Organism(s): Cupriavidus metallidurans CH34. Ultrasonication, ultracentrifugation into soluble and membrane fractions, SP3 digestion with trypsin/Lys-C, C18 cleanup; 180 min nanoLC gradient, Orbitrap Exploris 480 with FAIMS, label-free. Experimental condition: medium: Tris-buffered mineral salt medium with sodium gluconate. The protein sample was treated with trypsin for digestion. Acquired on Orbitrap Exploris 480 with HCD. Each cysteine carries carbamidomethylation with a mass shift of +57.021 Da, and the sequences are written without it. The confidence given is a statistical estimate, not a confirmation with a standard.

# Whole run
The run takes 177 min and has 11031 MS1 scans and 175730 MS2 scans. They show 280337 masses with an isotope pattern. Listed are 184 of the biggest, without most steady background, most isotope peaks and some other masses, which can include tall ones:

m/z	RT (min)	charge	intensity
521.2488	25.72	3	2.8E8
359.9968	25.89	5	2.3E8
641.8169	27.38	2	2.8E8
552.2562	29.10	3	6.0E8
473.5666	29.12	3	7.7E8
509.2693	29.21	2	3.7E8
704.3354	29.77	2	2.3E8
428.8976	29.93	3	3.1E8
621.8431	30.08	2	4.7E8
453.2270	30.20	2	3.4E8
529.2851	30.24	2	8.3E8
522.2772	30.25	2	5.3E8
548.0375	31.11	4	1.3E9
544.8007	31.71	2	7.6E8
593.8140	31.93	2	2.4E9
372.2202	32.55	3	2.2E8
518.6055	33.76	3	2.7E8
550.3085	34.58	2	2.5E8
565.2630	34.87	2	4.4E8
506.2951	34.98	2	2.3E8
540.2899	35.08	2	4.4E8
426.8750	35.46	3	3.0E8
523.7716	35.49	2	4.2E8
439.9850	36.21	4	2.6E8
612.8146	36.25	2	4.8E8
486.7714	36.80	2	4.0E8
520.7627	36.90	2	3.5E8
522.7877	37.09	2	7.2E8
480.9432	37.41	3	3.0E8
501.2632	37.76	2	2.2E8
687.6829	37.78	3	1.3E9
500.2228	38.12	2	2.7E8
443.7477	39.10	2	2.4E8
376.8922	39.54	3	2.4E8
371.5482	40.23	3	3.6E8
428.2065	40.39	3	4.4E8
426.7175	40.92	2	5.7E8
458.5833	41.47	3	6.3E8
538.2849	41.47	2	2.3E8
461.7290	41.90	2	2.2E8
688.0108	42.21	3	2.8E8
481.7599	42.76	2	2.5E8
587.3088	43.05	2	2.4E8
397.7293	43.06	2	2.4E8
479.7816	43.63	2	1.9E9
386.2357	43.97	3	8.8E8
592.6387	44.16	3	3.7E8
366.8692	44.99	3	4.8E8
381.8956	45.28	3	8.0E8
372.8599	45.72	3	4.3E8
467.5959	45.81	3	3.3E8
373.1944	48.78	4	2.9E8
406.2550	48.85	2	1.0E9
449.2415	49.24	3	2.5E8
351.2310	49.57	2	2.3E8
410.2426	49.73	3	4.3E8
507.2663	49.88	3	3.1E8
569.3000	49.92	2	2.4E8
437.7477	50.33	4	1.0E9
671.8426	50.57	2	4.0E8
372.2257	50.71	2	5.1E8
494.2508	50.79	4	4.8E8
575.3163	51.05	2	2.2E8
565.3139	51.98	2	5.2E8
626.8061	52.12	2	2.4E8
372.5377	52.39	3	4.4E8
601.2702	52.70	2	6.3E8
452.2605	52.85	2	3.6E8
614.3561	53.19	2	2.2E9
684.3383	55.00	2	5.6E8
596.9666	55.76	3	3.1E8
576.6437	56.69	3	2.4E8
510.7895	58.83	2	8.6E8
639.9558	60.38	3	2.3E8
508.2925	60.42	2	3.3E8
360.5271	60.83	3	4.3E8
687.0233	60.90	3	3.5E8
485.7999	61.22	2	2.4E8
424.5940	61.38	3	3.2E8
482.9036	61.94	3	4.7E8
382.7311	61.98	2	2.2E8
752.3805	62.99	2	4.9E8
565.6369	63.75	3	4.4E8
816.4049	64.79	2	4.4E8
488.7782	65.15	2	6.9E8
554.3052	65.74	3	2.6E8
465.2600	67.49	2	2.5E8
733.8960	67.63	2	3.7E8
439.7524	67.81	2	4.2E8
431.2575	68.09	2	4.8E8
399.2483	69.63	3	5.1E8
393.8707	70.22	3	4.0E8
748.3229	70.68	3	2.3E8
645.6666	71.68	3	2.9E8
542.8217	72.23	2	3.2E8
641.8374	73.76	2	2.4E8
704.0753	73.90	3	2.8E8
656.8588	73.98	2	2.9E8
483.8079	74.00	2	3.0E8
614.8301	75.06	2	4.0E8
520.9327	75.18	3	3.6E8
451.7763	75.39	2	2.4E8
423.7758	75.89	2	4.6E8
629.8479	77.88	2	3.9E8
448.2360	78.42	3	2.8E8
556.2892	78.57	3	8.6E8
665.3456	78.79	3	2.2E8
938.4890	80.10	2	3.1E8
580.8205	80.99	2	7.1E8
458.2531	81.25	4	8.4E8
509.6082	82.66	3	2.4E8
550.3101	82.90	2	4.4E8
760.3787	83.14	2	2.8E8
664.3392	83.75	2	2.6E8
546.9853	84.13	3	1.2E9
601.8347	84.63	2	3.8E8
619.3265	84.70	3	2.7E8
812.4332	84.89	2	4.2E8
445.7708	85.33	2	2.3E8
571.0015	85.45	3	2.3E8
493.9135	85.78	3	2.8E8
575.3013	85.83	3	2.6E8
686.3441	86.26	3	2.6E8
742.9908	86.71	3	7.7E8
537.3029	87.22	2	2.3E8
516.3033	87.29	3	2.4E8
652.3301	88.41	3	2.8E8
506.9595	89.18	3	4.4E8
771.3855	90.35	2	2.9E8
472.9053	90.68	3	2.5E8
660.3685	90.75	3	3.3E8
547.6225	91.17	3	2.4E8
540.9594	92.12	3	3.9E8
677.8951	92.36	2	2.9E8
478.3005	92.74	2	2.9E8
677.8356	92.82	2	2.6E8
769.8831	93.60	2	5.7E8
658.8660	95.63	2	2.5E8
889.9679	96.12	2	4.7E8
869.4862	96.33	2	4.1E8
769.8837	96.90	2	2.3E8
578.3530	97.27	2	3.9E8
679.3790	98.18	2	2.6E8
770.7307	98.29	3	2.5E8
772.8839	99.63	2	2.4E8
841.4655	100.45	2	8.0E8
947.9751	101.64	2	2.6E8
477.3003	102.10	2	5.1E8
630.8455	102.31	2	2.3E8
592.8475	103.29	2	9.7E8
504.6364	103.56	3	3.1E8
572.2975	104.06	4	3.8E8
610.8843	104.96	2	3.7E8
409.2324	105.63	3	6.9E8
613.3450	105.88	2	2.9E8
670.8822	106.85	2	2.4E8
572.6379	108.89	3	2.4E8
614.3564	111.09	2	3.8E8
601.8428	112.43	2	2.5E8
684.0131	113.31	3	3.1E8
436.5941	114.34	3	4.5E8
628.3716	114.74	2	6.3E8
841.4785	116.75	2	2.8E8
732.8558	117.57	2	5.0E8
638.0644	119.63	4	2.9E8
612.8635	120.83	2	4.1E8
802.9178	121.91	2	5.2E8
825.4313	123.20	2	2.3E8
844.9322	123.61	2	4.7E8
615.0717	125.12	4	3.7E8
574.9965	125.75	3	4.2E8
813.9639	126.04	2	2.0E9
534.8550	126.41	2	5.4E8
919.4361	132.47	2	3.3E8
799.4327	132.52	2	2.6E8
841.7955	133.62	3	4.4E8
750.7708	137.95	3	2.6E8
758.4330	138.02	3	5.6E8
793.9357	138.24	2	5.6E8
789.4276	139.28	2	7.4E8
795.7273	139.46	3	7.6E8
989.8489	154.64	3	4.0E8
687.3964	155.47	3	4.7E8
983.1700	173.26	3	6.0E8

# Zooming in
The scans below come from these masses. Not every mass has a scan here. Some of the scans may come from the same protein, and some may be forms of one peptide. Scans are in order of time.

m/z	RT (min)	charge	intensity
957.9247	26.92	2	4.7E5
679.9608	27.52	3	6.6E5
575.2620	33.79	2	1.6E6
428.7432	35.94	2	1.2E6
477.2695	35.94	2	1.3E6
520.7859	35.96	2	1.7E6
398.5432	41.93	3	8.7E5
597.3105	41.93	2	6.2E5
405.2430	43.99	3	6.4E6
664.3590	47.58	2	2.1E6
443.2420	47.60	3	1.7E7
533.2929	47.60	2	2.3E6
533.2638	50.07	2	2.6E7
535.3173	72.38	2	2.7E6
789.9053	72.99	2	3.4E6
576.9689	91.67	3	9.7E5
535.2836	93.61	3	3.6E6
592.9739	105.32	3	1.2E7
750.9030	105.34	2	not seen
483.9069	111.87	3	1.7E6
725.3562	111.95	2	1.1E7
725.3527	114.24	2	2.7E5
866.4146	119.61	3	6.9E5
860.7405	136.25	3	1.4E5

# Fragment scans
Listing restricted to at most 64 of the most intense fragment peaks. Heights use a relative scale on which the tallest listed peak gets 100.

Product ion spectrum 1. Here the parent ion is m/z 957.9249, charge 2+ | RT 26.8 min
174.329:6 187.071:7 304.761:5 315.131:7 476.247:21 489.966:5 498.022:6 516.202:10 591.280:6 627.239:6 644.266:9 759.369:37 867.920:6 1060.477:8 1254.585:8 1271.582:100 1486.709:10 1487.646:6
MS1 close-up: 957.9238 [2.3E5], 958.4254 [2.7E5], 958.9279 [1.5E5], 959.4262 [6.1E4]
Assignments: 476.247 [y4], 591.280 [y5], 759.369 [y7], 1060.477 [y10], 1271.582 [y12], 187.071 [b2], 315.131 [b3], 516.202 [b5], 644.266 [b6], 627.239 [b6-NH3]
Best candidate: ADQNSQPNTAEPADSVDR (very likely)
Protein: Shikimate dehydrogenase (NADP(+)) (aroE, Q1LIV0)

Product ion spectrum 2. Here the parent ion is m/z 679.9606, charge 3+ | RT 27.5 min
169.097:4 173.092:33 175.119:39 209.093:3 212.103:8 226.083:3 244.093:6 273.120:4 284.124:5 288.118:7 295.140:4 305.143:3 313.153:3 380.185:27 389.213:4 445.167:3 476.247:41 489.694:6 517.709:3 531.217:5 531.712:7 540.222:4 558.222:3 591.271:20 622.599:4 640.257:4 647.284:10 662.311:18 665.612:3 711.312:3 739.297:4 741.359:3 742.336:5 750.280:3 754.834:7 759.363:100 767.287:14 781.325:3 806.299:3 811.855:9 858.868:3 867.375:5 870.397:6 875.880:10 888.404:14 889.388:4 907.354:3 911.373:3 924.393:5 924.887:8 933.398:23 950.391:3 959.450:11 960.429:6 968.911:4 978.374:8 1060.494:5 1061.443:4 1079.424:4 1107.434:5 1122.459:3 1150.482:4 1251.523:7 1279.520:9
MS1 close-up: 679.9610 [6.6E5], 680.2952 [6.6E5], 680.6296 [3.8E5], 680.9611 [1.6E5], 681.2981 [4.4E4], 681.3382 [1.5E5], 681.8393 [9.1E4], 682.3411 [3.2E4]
Assignments: no ion series assigned
Best candidate: none found

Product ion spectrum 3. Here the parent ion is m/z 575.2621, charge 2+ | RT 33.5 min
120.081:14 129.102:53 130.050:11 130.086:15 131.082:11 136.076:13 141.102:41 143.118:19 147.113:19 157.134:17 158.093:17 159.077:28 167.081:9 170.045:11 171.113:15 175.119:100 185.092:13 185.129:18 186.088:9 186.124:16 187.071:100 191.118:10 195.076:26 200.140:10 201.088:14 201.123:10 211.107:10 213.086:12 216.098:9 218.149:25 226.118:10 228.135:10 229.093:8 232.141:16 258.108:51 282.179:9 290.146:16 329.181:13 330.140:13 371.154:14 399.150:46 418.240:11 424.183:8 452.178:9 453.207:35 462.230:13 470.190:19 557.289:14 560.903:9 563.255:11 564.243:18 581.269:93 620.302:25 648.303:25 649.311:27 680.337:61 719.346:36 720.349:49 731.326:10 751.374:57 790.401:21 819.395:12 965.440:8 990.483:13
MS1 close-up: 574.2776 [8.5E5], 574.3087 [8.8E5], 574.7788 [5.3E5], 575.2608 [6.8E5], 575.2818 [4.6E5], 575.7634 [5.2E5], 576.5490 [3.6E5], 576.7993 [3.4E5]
Assignments: 175.119 [y1], 290.146 [y2], 453.207 [y3], 581.269 [y4], 680.337 [y5], 751.374 [y6], 213.086 [b2], 399.150 [b4], 470.190 [b5], 158.093 [y1-NH3], 563.255 [y4-H2O], 564.243 [y4-NH3], 195.076 [b2-H2O], 452.178 [b5-H2O], 185.092 [a2], 371.154 [a4], 258.108 [internal GEA], 136.076 [Imm-Y]
Best candidate: (-17.03)-QTGEAVQYDR (near certain)
Protein: Shikimate dehydrogenase (NADP(+)) (aroE, Q1LIV0)
Looks chimeric with: TGGNVAWTEGR, 2+, precursor 574.28. Ions: 159.077 [b2], 216.098 [b3], 232.141 [y2], 330.140 [b4], 462.230 [y4], 719.346 [y6]

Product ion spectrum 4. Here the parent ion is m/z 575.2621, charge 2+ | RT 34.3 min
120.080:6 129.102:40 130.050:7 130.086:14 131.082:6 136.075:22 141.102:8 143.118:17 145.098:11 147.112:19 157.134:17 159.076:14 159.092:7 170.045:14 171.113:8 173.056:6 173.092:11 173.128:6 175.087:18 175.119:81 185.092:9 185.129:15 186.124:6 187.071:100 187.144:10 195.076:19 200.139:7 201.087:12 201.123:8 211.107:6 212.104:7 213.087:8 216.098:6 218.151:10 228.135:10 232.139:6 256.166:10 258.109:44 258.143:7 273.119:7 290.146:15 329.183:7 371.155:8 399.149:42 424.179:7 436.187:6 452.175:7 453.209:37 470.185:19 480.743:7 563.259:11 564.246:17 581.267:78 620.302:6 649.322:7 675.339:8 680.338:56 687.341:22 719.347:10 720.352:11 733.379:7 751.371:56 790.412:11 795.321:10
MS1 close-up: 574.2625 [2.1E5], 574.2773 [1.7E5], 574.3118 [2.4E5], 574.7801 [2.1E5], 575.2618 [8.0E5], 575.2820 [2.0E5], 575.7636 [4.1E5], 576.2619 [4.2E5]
Same precursor as scan 3. The peaks in common include that scan's b4, b5, y1, y2, y3, y4, y5 and y6.
Assignments: 175.119 [y1], 290.146 [y2], 453.209 [y3], 581.267 [y4], 680.338 [y5], 751.371 [y6], 213.087 [b2], 399.149 [b4], 470.185 [b5], 273.119 [y2-NH3], 436.187 [y3-NH3], 563.259 [y4-H2O], 564.246 [y4-NH3], 195.076 [b2-H2O], 452.175 [b5-H2O], 185.092 [a2], 371.155 [a4], 131.082 [internal TG-CO], 143.118 [internal AV-CO], 159.076 [internal TG], 171.113 [internal AV], 173.092 [internal EA-CO], 187.071 [internal GE], 200.139 [internal VQ-CO], 201.087 [internal EA], 228.135 [internal VQ], 258.109 [internal GEA], 136.075 [Imm-Y]
Best candidate: (-17.03)-QTGEAVQYDR (near certain)
Protein: Shikimate dehydrogenase (NADP(+)) (aroE, Q1LIV0)

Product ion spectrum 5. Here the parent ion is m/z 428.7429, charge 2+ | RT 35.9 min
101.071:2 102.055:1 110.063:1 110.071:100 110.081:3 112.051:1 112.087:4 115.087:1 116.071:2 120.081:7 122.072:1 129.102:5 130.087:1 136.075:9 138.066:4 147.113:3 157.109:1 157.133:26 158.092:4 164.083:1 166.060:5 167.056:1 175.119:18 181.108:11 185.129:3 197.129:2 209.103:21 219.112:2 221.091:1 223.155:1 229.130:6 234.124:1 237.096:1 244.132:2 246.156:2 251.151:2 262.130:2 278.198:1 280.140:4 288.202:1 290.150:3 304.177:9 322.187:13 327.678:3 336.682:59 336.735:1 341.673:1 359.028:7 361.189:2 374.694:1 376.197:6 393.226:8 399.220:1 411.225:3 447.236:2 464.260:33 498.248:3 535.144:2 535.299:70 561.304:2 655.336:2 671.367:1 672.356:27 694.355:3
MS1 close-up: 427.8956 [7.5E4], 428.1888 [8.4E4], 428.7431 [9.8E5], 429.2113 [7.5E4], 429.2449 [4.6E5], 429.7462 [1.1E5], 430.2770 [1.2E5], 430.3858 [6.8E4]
Assignments: 175.119 [y1], 246.156 [y2], 535.299 [y5], 672.356 [y6], 336.682 [y6++], 185.129 [b2], 322.187 [b3], 393.226 [b4], 464.260 [b5], 157.109 [y1-H2O], 158.092 [y1-NH3], 229.130 [y2-NH3], 376.197 [y3-NH3], 447.236 [y4-NH3], 655.336 [y6-NH3], 304.177 [b3-H2O], 157.133 [a2], 181.108 [internal HA-CO], 209.103 [internal HA], 219.112 [internal AF], 223.155 [internal IH-CO], 251.151 [internal IH], 280.140 [internal HAA], 290.150 [internal AAF], 361.189 [internal AAFA], 110.071 [Imm-H], 112.087 [Imm-R-NH3], 120.081 [Imm-F]
Best candidate: AIHAAFAR (near certain)
Protein: Shikimate dehydrogenase (NADP(+)) (aroE, Q1LIV0)

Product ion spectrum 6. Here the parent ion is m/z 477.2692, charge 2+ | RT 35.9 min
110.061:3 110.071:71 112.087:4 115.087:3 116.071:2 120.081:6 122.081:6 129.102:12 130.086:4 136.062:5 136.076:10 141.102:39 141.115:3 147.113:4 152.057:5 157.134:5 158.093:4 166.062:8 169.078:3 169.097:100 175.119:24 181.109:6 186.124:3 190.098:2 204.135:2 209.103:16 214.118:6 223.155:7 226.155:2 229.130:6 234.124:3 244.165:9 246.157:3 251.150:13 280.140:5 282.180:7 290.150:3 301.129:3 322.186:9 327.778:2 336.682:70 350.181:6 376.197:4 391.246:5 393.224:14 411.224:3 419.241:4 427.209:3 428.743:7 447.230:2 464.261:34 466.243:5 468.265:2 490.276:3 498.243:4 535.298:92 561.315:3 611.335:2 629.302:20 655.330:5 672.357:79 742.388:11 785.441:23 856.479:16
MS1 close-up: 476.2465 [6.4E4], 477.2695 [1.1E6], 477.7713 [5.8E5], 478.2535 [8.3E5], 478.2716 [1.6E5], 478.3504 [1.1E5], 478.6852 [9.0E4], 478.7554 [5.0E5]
Compared with scan 5, this peptide measures about 97.05 Da heavier. The two peak together, so the shorter may have broken off the longer in the ion source. Shared peaks include that scan's y1, y2, y5, y6 and y6++. Moved by the same mass: that scan's b2 to 282.180 (b3 here), b3 to 419.241 (b4 here), b4 to 490.276 (b5 here), b5 to 561.315 (b6 here).
Assignments: 175.119 [y1], 246.157 [y2], 393.224 [y3], 464.261 [y4], 535.298 [y5], 672.357 [y6], 336.682 [y6++], 785.441 [y7], 856.479 [y8], 428.743 [y8++], 169.097 [b2], 282.180 [b3], 419.241 [b4], 490.276 [b5], 561.315 [b6], 158.093 [y1-NH3], 229.130 [y2-NH3], 376.197 [y3-NH3], 447.230 [y4-NH3], 655.330 [y6-NH3], 141.102 [a2], 391.246 [a4], 468.265 [precursor-H2O++], 181.109 [internal HA-CO], 209.103 [internal HA], 223.155 [internal IH-CO], 251.150 [internal IH], 280.140 [internal HAA], 290.150 [internal AAF], 322.186 [internal AIH], 427.209 [internal HAAF], 110.071 [Imm-H], 112.087 [Imm-R-NH3], 120.081 [Imm-F]
Best candidate: PAIHAAFAR (near certain)
Protein: Shikimate dehydrogenase (NADP(+)) (aroE, Q1LIV0)

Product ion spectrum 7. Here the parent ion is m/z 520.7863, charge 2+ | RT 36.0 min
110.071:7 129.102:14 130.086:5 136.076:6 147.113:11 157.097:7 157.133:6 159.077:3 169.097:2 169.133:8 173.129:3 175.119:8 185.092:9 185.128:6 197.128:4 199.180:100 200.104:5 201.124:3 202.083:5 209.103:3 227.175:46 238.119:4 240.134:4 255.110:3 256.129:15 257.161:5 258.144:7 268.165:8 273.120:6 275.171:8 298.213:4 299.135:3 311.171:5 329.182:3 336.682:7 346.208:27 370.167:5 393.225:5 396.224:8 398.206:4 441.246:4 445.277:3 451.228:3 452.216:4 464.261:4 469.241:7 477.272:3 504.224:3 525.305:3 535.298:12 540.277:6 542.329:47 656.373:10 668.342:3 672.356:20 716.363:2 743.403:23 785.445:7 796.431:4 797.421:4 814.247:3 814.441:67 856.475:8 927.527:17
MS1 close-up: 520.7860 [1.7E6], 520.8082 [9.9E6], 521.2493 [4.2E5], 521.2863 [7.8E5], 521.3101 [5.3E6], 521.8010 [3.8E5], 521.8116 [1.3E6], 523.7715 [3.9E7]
Relative to scan 6, this peptide measures about 87.03 Da heavier. The two peak together, so the shorter may have broken off the longer in the ion source. The peaks in common include that scan's y1, y3, y4, y5, y6, y6++, y7 and y8. Shifted by that mass: scan 6's b2 to 256.129 (b3 here).
Assignments: 175.119 [y1], 393.225 [y3], 464.261 [y4], 535.298 [y5], 672.356 [y6], 336.682 [y6++], 785.445 [y7], 856.475 [y8], 477.272 [y9++], 185.092 [b2], 256.129 [b3], 398.206 [b8++], 238.119 [b3-H2O], 157.097 [a2], 110.071 [Imm-H]
Best candidate: SPAIHAAFAR (near certain)
Protein: Shikimate dehydrogenase (NADP(+)) (aroE, Q1LIV0)
Looks chimeric with: ILASNPVAQK, 2+, precursor 520.81. Ions: 147.113 [y1], 227.175 [b2], 275.171 [y2], 298.213 [b3], 346.208 [y3], 445.277 [y4], 542.329 [y5], 656.373 [y6], 743.403 [y7], 814.441 [y8], 927.527 [y9]

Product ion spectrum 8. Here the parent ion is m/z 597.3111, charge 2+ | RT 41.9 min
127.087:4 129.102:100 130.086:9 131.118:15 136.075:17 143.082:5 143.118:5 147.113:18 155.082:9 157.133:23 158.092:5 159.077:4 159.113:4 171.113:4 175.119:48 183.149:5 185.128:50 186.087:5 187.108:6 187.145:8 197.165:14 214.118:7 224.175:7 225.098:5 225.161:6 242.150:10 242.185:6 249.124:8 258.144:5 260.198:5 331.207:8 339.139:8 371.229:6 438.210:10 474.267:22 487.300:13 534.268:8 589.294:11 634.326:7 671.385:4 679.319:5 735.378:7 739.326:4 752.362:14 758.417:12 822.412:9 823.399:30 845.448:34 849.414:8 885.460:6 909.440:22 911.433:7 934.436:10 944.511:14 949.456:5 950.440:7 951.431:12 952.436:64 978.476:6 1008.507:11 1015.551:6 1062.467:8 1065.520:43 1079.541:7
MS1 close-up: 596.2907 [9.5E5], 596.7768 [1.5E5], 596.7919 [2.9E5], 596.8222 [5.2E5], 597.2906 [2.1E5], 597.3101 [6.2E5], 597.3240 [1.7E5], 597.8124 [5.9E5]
Assignments: 175.119 [y1], 474.267 [y4], 589.294 [y5], 752.362 [y6], 823.399 [y7], 952.436 [y8], 1065.520 [y9], 242.185 [b2], 371.229 [b3], 158.092 [y1-NH3], 224.175 [b2-H2O], 225.161 [b2-NH3], 136.075 [Imm-Y]
Best candidate: KLEAYDLADR (near certain)
Protein: Shikimate dehydrogenase (NADP(+)) (aroE, Q1LIV0)

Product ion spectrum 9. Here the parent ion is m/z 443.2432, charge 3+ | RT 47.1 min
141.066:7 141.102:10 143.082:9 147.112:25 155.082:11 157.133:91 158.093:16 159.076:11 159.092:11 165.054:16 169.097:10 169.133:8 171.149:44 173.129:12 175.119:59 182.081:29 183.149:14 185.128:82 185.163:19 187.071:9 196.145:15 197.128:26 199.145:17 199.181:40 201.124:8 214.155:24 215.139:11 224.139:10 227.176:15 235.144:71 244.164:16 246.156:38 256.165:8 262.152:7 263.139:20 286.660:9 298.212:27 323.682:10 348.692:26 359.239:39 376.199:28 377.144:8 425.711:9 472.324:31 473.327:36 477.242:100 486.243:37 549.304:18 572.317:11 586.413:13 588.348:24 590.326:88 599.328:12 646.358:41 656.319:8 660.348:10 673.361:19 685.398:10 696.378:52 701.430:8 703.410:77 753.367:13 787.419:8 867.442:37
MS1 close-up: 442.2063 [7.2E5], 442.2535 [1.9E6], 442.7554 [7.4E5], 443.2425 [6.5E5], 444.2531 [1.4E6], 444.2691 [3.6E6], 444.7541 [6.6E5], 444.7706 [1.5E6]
Assignments: 175.119 [y1], 262.152 [y2], 486.243 [y4], 599.328 [y5], 696.378 [y6], 348.692 [y6++], 867.442 [y8], 263.139 [b2], 158.093 [y1-NH3], 425.711 [y8-NH3++], 235.144 [a2], 256.165 [internal VVG], 298.212 [internal VVV]
Best candidate: YVVVGNPISHSR (near certain)
Protein: Shikimate dehydrogenase (NADP(+)) (aroE, Q1LIV0)

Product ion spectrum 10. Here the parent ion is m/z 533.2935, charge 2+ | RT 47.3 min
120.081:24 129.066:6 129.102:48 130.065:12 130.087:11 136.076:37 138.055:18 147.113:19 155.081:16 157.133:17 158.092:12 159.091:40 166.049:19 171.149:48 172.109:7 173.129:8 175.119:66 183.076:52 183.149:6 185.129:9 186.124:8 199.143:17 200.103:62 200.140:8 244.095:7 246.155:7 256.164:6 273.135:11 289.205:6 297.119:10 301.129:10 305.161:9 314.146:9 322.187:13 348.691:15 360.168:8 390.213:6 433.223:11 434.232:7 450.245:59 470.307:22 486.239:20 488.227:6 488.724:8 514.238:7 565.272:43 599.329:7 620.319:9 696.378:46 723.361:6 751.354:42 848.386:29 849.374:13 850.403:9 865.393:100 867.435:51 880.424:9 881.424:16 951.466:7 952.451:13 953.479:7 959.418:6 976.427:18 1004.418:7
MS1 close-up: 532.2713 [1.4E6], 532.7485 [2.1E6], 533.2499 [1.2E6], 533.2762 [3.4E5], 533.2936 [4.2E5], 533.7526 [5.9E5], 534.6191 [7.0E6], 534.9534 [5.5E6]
Against scan 9, this peptide measures about 262.14 Da lighter. The two peak together, so the shorter may have broken off the longer in the ion source. Recurring here: scan 9's y1, y4, y5, y6, y6++ and y8.
Assignments: 175.119 [y1], 486.239 [y4], 599.329 [y5], 696.378 [y6], 348.691 [y6++], 867.435 [y8], 434.232 [y8++], 199.143 [b2], 256.164 [b3], 158.092 [y1-NH3], 850.403 [y8-NH3], 171.149 [a2]
Best candidate: VVGNPISHSR (near certain)
Protein: Shikimate dehydrogenase (NADP(+)) (aroE, Q1LIV0)

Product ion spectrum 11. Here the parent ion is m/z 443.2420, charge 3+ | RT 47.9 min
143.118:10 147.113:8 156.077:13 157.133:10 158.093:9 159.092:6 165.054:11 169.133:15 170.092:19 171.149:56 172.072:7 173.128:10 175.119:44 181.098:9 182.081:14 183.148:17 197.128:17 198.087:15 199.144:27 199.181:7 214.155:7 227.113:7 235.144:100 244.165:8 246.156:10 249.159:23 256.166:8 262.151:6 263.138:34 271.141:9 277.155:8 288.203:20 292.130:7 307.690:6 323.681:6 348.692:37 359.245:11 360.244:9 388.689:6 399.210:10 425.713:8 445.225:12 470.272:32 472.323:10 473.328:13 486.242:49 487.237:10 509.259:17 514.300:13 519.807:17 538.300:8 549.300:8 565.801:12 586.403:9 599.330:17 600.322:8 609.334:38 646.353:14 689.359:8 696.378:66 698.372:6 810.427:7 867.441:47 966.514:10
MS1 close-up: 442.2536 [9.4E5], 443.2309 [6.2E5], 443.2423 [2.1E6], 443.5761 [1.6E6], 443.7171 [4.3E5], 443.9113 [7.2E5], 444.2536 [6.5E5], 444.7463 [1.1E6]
The same precursor as scan 9. Shared peaks include that scan's b2, y1, y2, y4, y5, y6, y6++ and y8.
Assignments: 175.119 [y1], 262.151 [y2], 399.210 [y3], 486.242 [y4], 599.330 [y5], 696.378 [y6], 348.692 [y6++], 810.427 [y7], 867.441 [y8], 966.514 [y9], 263.138 [b2], 158.093 [y1-NH3], 425.713 [y8-NH3++], 235.144 [a2], 171.149 [internal VV-CO], 172.072 [internal GN], 199.144 [internal VV], 256.166 [internal VVG], 271.141 [internal VGN]
Best candidate: YVVVGNPISHSR (near certain)
Protein: Shikimate dehydrogenase (NADP(+)) (aroE, Q1LIV0)

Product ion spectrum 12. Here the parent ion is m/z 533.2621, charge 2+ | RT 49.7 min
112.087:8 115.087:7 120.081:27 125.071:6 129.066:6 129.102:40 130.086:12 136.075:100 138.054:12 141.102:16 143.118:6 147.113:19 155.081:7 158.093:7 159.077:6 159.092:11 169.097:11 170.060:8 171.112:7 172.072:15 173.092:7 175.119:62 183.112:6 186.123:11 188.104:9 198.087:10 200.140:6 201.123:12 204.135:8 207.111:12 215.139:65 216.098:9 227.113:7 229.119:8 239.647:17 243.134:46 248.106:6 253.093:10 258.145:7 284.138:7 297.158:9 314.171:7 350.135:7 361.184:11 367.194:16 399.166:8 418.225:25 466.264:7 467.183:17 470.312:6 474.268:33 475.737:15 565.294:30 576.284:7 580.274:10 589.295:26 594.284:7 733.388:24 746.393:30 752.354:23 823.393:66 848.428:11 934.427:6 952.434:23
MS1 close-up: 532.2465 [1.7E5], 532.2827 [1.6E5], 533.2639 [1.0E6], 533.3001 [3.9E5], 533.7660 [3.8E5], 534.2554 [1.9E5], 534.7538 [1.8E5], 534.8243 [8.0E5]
Compared with scan 8, this peptide measures about 128.10 Da lighter. Recurring here: that scan's y1, y4, y5, y6, y7 and y8. Moved by the same mass: that scan's b3 to 243.134 (b2 here).
Assignments: 175.119 [y1], 361.184 [y3], 474.268 [y4], 589.295 [y5], 752.354 [y6], 823.393 [y7], 952.434 [y8], 243.134 [b2], 314.171 [b3], 158.093 [y1-NH3], 934.427 [y8-H2O], 215.139 [a2], 201.123 [internal DL-CO], 229.119 [internal DL], 350.135 [internal AYD], 112.087 [Imm-R-NH3], 136.075 [Imm-Y]
Best candidate: LEAYDLADR (near certain)
Protein: Shikimate dehydrogenase (NADP(+)) (aroE, Q1LIV0)

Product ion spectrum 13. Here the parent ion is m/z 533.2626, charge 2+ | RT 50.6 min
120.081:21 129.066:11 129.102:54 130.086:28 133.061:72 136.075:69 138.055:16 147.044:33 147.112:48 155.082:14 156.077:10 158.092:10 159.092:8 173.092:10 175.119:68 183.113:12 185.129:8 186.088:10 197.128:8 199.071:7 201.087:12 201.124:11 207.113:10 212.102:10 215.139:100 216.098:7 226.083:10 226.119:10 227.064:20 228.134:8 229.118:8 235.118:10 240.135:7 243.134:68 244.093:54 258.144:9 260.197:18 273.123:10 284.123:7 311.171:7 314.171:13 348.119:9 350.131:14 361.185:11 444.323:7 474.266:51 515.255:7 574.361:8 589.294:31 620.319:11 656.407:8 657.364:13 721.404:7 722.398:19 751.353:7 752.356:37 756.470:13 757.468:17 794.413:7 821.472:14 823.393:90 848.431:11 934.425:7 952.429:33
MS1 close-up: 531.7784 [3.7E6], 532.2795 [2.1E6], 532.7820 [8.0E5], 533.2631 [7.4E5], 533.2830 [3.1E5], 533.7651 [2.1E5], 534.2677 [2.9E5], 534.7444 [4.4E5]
The same precursor as scan 12. Recurring here: that scan's b3, y1, y3, y4, y5, y6, y7 and y8.
Assignments: 175.119 [y1], 361.185 [y3], 474.266 [y4], 589.294 [y5], 752.356 [y6], 823.393 [y7], 952.429 [y8], 243.134 [b2], 314.171 [b3], 158.092 [y1-NH3], 934.425 [y8-H2O], 215.139 [a2], 173.092 [internal EA-CO], 185.129 [internal LA], 201.087 [internal EA], 201.124 [internal DL-CO], 229.118 [internal DL], 136.075 [Imm-Y]
Best candidate: LEAYDLADR (near certain)
Protein: Shikimate dehydrogenase (NADP(+)) (aroE, Q1LIV0)

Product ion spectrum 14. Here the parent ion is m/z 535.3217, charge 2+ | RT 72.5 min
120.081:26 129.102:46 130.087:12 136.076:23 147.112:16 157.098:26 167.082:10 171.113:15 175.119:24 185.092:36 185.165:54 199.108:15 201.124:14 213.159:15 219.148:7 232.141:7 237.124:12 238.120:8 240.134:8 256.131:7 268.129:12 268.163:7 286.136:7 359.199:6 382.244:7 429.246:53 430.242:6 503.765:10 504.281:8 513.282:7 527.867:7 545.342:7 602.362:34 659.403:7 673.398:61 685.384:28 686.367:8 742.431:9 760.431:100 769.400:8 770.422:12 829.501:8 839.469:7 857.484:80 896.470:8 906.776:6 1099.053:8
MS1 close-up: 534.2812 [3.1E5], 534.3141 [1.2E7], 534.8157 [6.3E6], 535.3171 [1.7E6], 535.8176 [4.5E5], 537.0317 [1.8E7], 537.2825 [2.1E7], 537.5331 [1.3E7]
Assignments: 175.119 [y1], 232.141 [y2], 545.342 [y5], 602.362 [y6], 673.398 [y7], 760.431 [y8], 857.484 [y9], 429.246 [y9++], 213.159 [b2], 839.469 [y9-H2O], 185.165 [a2], 157.098 [internal PS-CO], 167.082 [internal PS-H2O], 171.113 [internal IG], 185.092 [internal PS], 201.124 [internal SL], 238.120 [internal PSA-H2O], 256.131 [internal PSA]
Best candidate: VLPSAGSLIGR (near certain)
Protein: Acyl dehydratase (MaoC-like domain) (Rmet_5520, Q1LBU7)

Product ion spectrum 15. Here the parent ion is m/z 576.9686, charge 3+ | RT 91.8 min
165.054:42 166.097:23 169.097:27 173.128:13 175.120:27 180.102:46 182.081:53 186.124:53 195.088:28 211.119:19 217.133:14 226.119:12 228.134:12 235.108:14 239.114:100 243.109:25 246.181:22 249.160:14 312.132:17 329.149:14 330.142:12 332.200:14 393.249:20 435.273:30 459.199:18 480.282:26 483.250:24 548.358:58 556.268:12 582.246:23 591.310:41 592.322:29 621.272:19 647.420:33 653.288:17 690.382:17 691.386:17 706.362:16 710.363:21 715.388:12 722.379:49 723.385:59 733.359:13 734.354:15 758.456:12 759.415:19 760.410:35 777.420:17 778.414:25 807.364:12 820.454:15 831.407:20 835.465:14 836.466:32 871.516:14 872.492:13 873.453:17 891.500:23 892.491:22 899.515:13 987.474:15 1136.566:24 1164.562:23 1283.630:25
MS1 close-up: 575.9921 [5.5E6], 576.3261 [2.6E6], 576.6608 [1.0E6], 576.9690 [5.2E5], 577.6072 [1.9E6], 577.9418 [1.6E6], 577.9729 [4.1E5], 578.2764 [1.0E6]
Assignments: 175.120 [y1], 435.273 [y3], 548.358 [y4], 647.420 [y5], 582.246 [b5], 653.288 [b6], 758.456 [y6-NH3], 807.364 [b8-H2O]
Best candidate: TDEHVATAEQVLFLR (very likely)
Protein: Acyl dehydratase (MaoC-like domain) (Rmet_5520, Q1LBU7)

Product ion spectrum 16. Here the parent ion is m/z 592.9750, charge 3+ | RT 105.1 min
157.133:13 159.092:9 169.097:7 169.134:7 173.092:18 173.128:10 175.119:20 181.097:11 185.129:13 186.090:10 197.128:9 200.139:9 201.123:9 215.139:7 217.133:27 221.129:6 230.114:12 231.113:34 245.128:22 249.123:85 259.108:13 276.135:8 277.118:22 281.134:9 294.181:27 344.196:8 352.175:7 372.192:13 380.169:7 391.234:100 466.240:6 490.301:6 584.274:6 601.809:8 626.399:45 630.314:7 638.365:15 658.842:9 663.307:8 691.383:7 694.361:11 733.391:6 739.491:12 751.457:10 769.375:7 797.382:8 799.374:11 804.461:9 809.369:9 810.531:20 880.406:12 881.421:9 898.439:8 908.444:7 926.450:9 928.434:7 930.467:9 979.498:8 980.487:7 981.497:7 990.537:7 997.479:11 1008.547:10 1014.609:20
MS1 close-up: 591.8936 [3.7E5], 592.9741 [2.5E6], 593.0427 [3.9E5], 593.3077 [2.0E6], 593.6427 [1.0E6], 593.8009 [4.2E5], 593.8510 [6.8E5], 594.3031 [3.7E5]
Assignments: 294.181 [y2], 391.234 [y3], 490.301 [y4], 804.461 [y7], 1008.547 [y9], 658.842 [y13++], 694.361 [y14++], 277.118 [b2], 990.537 [y9-H2O], 259.108 [b2-H2O], 372.192 [b3-H2O], 249.123 [a2], 344.196 [internal VPF]
Best candidate: EFLAGGGHGFNVTVPFK (near certain)
Protein: Shikimate dehydrogenase (NADP(+)) (aroE, Q1LIV0)

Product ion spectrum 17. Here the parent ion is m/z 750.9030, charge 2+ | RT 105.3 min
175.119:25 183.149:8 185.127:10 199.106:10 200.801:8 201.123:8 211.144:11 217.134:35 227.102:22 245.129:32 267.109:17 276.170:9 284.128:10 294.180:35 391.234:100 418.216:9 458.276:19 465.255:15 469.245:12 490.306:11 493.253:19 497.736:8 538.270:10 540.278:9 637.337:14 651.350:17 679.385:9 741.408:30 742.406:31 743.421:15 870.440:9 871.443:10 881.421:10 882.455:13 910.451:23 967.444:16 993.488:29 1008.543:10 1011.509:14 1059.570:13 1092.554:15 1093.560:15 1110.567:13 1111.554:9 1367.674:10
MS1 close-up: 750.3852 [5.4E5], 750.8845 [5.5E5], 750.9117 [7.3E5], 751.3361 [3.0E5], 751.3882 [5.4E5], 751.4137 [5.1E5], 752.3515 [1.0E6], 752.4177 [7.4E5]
Relative to scan 16, this peptide measures about 276.11 Da lighter. Shared peaks include scan 16's y2, y3, y4 and y9.
Assignments: 294.180 [y2], 391.234 [y3], 490.306 [y4], 1008.543 [y9], 185.127 [b2], 493.253 [b6], 910.451 [b10], 1011.509 [b11], 1110.567 [b12], 276.170 [y2-H2O], 993.488 [b11-H2O], 497.736 [b11-NH3++], 1092.554 [b12-H2O], 1093.560 [b12-NH3], 465.255 [a6], 882.455 [a10]
Best candidate: LAGGGHGFNVTVPFK (very likely)
Protein: Shikimate dehydrogenase (NADP(+)) (aroE, Q1LIV0)

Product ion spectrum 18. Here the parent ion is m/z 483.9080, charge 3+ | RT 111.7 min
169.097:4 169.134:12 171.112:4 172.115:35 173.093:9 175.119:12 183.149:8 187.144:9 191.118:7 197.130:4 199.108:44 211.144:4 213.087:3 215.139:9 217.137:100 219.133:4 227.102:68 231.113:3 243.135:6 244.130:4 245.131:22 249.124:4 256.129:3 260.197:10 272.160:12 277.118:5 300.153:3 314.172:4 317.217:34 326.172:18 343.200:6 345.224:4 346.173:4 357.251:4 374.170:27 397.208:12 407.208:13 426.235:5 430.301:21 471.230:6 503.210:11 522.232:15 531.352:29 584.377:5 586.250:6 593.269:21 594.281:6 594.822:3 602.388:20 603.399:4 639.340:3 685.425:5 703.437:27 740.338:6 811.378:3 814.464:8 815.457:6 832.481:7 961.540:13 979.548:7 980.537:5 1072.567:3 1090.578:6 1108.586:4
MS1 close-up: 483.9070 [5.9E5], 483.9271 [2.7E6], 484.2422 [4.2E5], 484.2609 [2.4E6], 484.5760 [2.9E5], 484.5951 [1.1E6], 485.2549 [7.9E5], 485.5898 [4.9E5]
Assignments: 175.119 [y1], 407.208 [y3], 522.232 [y4], 593.269 [y5], 740.338 [y6], 811.378 [y7], 243.135 [b2], 314.172 [b3], 639.340 [b6], 215.139 [a2]
Best candidate: LEAPLDAFADTMR (very likely)
Protein: Shikimate dehydrogenase (NADP(+)) (aroE, Q1LIV0)
Looks chimeric with: MLPEFETATLGLK, 3+, precursor 483.93. Ions: 245.131 [b2], 260.197 [y2], 317.217 [y3], 430.301 [y4], 471.230 [b4], 531.352 [y5], 602.388 [y6], 703.437 [y7], 832.481 [y8], 979.548 [y9], 1108.586 [y10]

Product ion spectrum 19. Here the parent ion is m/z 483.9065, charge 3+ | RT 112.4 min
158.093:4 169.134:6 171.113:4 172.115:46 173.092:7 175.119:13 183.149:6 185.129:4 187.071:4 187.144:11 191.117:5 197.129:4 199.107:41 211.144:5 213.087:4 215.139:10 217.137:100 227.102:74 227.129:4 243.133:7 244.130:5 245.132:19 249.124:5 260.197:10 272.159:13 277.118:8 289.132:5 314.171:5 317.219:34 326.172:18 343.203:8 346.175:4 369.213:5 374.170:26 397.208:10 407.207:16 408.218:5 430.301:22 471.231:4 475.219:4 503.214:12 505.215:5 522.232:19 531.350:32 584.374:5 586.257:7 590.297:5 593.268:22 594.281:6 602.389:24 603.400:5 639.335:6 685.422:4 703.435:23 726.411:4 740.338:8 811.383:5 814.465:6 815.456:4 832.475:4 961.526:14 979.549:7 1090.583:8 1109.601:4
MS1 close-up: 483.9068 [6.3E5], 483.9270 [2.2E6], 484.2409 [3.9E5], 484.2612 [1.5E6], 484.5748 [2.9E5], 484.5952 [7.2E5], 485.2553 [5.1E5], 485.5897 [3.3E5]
Same precursor as scan 18. Shared peaks include that scan's b3, b6, y1, y3, y4, y5, y6 and y7.
Assignments: 175.119 [y1], 407.207 [y3], 522.232 [y4], 593.268 [y5], 740.338 [y6], 811.383 [y7], 243.133 [b2], 314.171 [b3], 639.335 [b6], 158.093 [y1-NH3], 289.132 [y2-NH3], 215.139 [a2]
Best candidate: LEAPLDAFADTMR (near certain)
Protein: Shikimate dehydrogenase (NADP(+)) (aroE, Q1LIV0)

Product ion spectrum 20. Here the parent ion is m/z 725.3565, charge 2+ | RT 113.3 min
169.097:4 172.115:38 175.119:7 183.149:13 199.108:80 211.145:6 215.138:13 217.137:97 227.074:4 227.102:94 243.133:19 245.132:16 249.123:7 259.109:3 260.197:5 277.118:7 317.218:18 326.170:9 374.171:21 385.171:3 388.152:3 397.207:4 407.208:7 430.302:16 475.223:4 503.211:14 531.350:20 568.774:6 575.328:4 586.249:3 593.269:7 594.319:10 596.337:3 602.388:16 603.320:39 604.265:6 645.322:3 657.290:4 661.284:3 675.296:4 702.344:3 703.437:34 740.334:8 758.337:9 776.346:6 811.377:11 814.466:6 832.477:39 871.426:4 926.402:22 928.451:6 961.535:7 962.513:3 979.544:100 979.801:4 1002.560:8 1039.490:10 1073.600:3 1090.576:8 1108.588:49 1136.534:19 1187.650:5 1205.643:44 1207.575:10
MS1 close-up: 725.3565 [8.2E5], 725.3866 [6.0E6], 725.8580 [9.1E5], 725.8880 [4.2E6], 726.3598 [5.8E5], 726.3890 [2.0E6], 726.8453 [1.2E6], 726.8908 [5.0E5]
Same neutral mass as scan 19, in a different charge state. Shared peaks include that scan's b2, y1, y3, y5, y6 and y7.
Assignments: 175.119 [y1], 407.208 [y3], 593.269 [y5], 740.334 [y6], 811.377 [y7], 926.402 [y8], 1039.490 [y9], 1136.534 [y10], 568.774 [y10++], 1207.575 [y11], 243.133 [b2], 215.138 [a2]
Best candidate: LEAPLDAFADTMR (very likely)
Protein: Shikimate dehydrogenase (NADP(+)) (aroE, Q1LIV0)
Looks chimeric with: MLPEFETATLGLK, 2+, precursor 725.39. Ions: 245.132 [b2], 260.197 [y2], 317.218 [y3], 430.302 [y4], 531.350 [y5], 602.388 [y6], 703.437 [y7], 832.477 [y8], 979.544 [y9], 1108.588 [y10], 1205.643 [y11]

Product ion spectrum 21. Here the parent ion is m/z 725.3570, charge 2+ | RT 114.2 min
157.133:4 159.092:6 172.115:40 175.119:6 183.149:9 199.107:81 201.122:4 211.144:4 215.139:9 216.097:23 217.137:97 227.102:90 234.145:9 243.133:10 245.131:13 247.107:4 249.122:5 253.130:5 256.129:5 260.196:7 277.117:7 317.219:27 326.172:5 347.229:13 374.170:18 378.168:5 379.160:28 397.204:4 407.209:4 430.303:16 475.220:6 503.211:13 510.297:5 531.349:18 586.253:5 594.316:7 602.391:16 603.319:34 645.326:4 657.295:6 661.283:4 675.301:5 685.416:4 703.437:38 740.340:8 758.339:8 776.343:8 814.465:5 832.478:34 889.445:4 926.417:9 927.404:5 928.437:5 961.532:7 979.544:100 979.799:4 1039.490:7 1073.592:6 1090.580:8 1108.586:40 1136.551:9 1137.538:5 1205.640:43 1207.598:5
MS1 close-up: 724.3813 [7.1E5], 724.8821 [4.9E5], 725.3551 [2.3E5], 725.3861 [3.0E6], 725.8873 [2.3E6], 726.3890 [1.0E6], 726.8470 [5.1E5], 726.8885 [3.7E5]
The same precursor as scan 20. Shared peaks include scan 20's b2, y1, y3, y6, y8, y9, y10 and y11.
Assignments: 175.119 [y1], 407.209 [y3], 740.340 [y6], 926.417 [y8], 1039.490 [y9], 1136.551 [y10], 1207.598 [y11], 243.133 [b2], 215.139 [a2]
Best candidate: LEAPLDAFADTMR (very likely)
Protein: Shikimate dehydrogenase (NADP(+)) (aroE, Q1LIV0)
Looks chimeric with: MLPEFETATLGLK, 2+, precursor 725.39. Ions: 245.131 [b2], 260.196 [y2], 317.219 [y3], 430.303 [y4], 531.349 [y5], 602.391 [y6], 703.437 [y7], 832.478 [y8], 979.544 [y9], 1108.586 [y10], 1205.640 [y11]

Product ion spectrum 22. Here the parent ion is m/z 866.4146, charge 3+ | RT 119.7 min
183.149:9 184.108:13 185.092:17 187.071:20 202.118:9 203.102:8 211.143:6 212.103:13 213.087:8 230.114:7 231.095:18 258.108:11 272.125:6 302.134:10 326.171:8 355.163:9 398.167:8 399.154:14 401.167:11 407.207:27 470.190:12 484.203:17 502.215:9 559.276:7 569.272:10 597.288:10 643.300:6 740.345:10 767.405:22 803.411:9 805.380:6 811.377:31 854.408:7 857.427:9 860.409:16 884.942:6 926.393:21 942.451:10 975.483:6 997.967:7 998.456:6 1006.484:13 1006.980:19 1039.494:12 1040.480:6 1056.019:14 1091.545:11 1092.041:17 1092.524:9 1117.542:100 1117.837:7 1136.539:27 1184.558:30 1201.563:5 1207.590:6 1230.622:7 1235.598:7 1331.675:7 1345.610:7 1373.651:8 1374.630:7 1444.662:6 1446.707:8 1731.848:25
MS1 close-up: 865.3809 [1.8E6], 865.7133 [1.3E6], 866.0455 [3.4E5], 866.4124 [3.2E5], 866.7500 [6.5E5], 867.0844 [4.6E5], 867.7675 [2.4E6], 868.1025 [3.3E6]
Against scan 18, the neutral mass is about 1147.52 Da heavier. The peaks in common include scan 18's y3, y6 and y7.
Assignments: 407.207 [y3], 740.345 [y6], 811.377 [y7], 926.393 [y8], 1039.494 [y9], 1136.539 [y10], 1207.590 [y11], 803.411 [y14++], 942.451 [y16++], 1006.484 [y17++], 1056.019 [y18++], 1091.545 [y19++], 1184.558 [y21++], 230.114 [b2], 997.967 [y17-NH3++], 212.103 [b2-H2O], 213.087 [b2-NH3], 398.167 [b4-H2O], 399.154 [b4-NH3], 470.190 [b5-NH3], 1373.651 [b12-NH3], 1444.662 [b13-NH3], 884.942 [b16-H2O++], 202.118 [a2], 860.409 [precursor-H2O+++], 183.149 [internal PL-CO], 187.071 [internal GE], 211.143 [internal PL], 258.108 [internal GEA], 326.171 [internal PLD], 1006.980 [y17++ 13C], 1092.041 [y19++ 13C]
Best candidate: QTGEAVQYDRLEAPLDAFADTMR (near certain)
Protein: Shikimate dehydrogenase (NADP(+)) (aroE, Q1LIV0)

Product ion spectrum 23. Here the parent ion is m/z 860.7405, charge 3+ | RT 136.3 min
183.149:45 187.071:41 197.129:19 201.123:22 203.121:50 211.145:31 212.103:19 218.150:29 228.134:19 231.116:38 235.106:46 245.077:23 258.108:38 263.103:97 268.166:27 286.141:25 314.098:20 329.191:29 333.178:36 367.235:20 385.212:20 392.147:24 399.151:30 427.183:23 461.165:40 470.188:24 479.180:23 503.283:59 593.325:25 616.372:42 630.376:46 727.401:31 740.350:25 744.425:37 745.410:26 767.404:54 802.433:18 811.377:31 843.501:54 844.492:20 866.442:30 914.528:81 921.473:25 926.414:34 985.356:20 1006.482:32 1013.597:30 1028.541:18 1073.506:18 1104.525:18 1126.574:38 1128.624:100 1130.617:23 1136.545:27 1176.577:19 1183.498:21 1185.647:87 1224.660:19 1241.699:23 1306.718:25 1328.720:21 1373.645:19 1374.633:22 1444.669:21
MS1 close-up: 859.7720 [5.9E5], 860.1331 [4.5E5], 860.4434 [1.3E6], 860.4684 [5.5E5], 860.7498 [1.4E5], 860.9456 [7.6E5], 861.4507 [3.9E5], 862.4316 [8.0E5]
Compared with scan 22, the neutral mass is about 17.02 Da lighter. The peaks in common include scan 22's y6, y7, y8, y10 and y17++.
Assignments: 740.350 [y6], 811.377 [y7], 926.414 [y8], 1136.545 [y10], 1006.482 [y17++], 399.151 [b4], 470.188 [b5], 1373.645 [b12], 1444.669 [b13]
Best candidate: (-17.03)-QTGEAVQYDRLEAPLDAFADTMR (very likely)
Protein: Shikimate dehydrogenase (NADP(+)) (aroE, Q1LIV0)

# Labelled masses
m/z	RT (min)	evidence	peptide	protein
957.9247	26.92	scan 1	ADQNSQPNTAEPADSVDR	aroE
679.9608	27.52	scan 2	unknown	-
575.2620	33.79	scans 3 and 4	(-17.03)-QTGEAVQYDR	aroE
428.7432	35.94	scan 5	AIHAAFAR	aroE
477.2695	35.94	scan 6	PAIHAAFAR	aroE
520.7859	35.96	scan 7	SPAIHAAFAR	aroE
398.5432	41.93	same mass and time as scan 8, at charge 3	KLEAYDLADR	aroE
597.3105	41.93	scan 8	KLEAYDLADR	aroE
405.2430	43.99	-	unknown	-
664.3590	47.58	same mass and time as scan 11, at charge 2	YVVVGNPISHSR	aroE
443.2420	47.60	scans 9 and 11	YVVVGNPISHSR	aroE
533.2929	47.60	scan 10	VVGNPISHSR	aroE
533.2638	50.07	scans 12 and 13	LEAYDLADR	aroE
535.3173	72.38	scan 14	VLPSAGSLIGR	Acyl dehydratase (MaoC-like domain) (Q1LBU7)
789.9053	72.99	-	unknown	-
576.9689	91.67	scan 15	TDEHVATAEQVLFLR	Acyl dehydratase (MaoC-like domain) (Q1LBU7)
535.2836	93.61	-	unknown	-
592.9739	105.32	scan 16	EFLAGGGHGFNVTVPFK	aroE
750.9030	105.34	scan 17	LAGGGHGFNVTVPFK	aroE
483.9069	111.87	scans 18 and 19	LEAPLDAFADTMR	aroE
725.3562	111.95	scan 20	LEAPLDAFADTMR	aroE
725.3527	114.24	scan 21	LEAPLDAFADTMR	aroE
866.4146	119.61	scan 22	QTGEAVQYDRLEAPLDAFADTMR	aroE
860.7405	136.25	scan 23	(-17.03)-QTGEAVQYDRLEAPLDAFADTMR	aroE

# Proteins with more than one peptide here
- Scans 1, 3, 4, 5, 6, 7, 8, 9, 10, 11, 12, 13, 16, 17, 18, 19, 20, 21, 22 and 23: 13 peptides of Shikimate dehydrogenase (NADP(+)) (aroE, Q1LIV0). These scans cover residues 3-91 of its 302 residues.
- Scans 14 and 15: 2 peptides of Acyl dehydratase (MaoC-like domain) (Rmet_5520, Q1LBU7). These scans cover residues 93-103 and 131-145 of its 291 residues.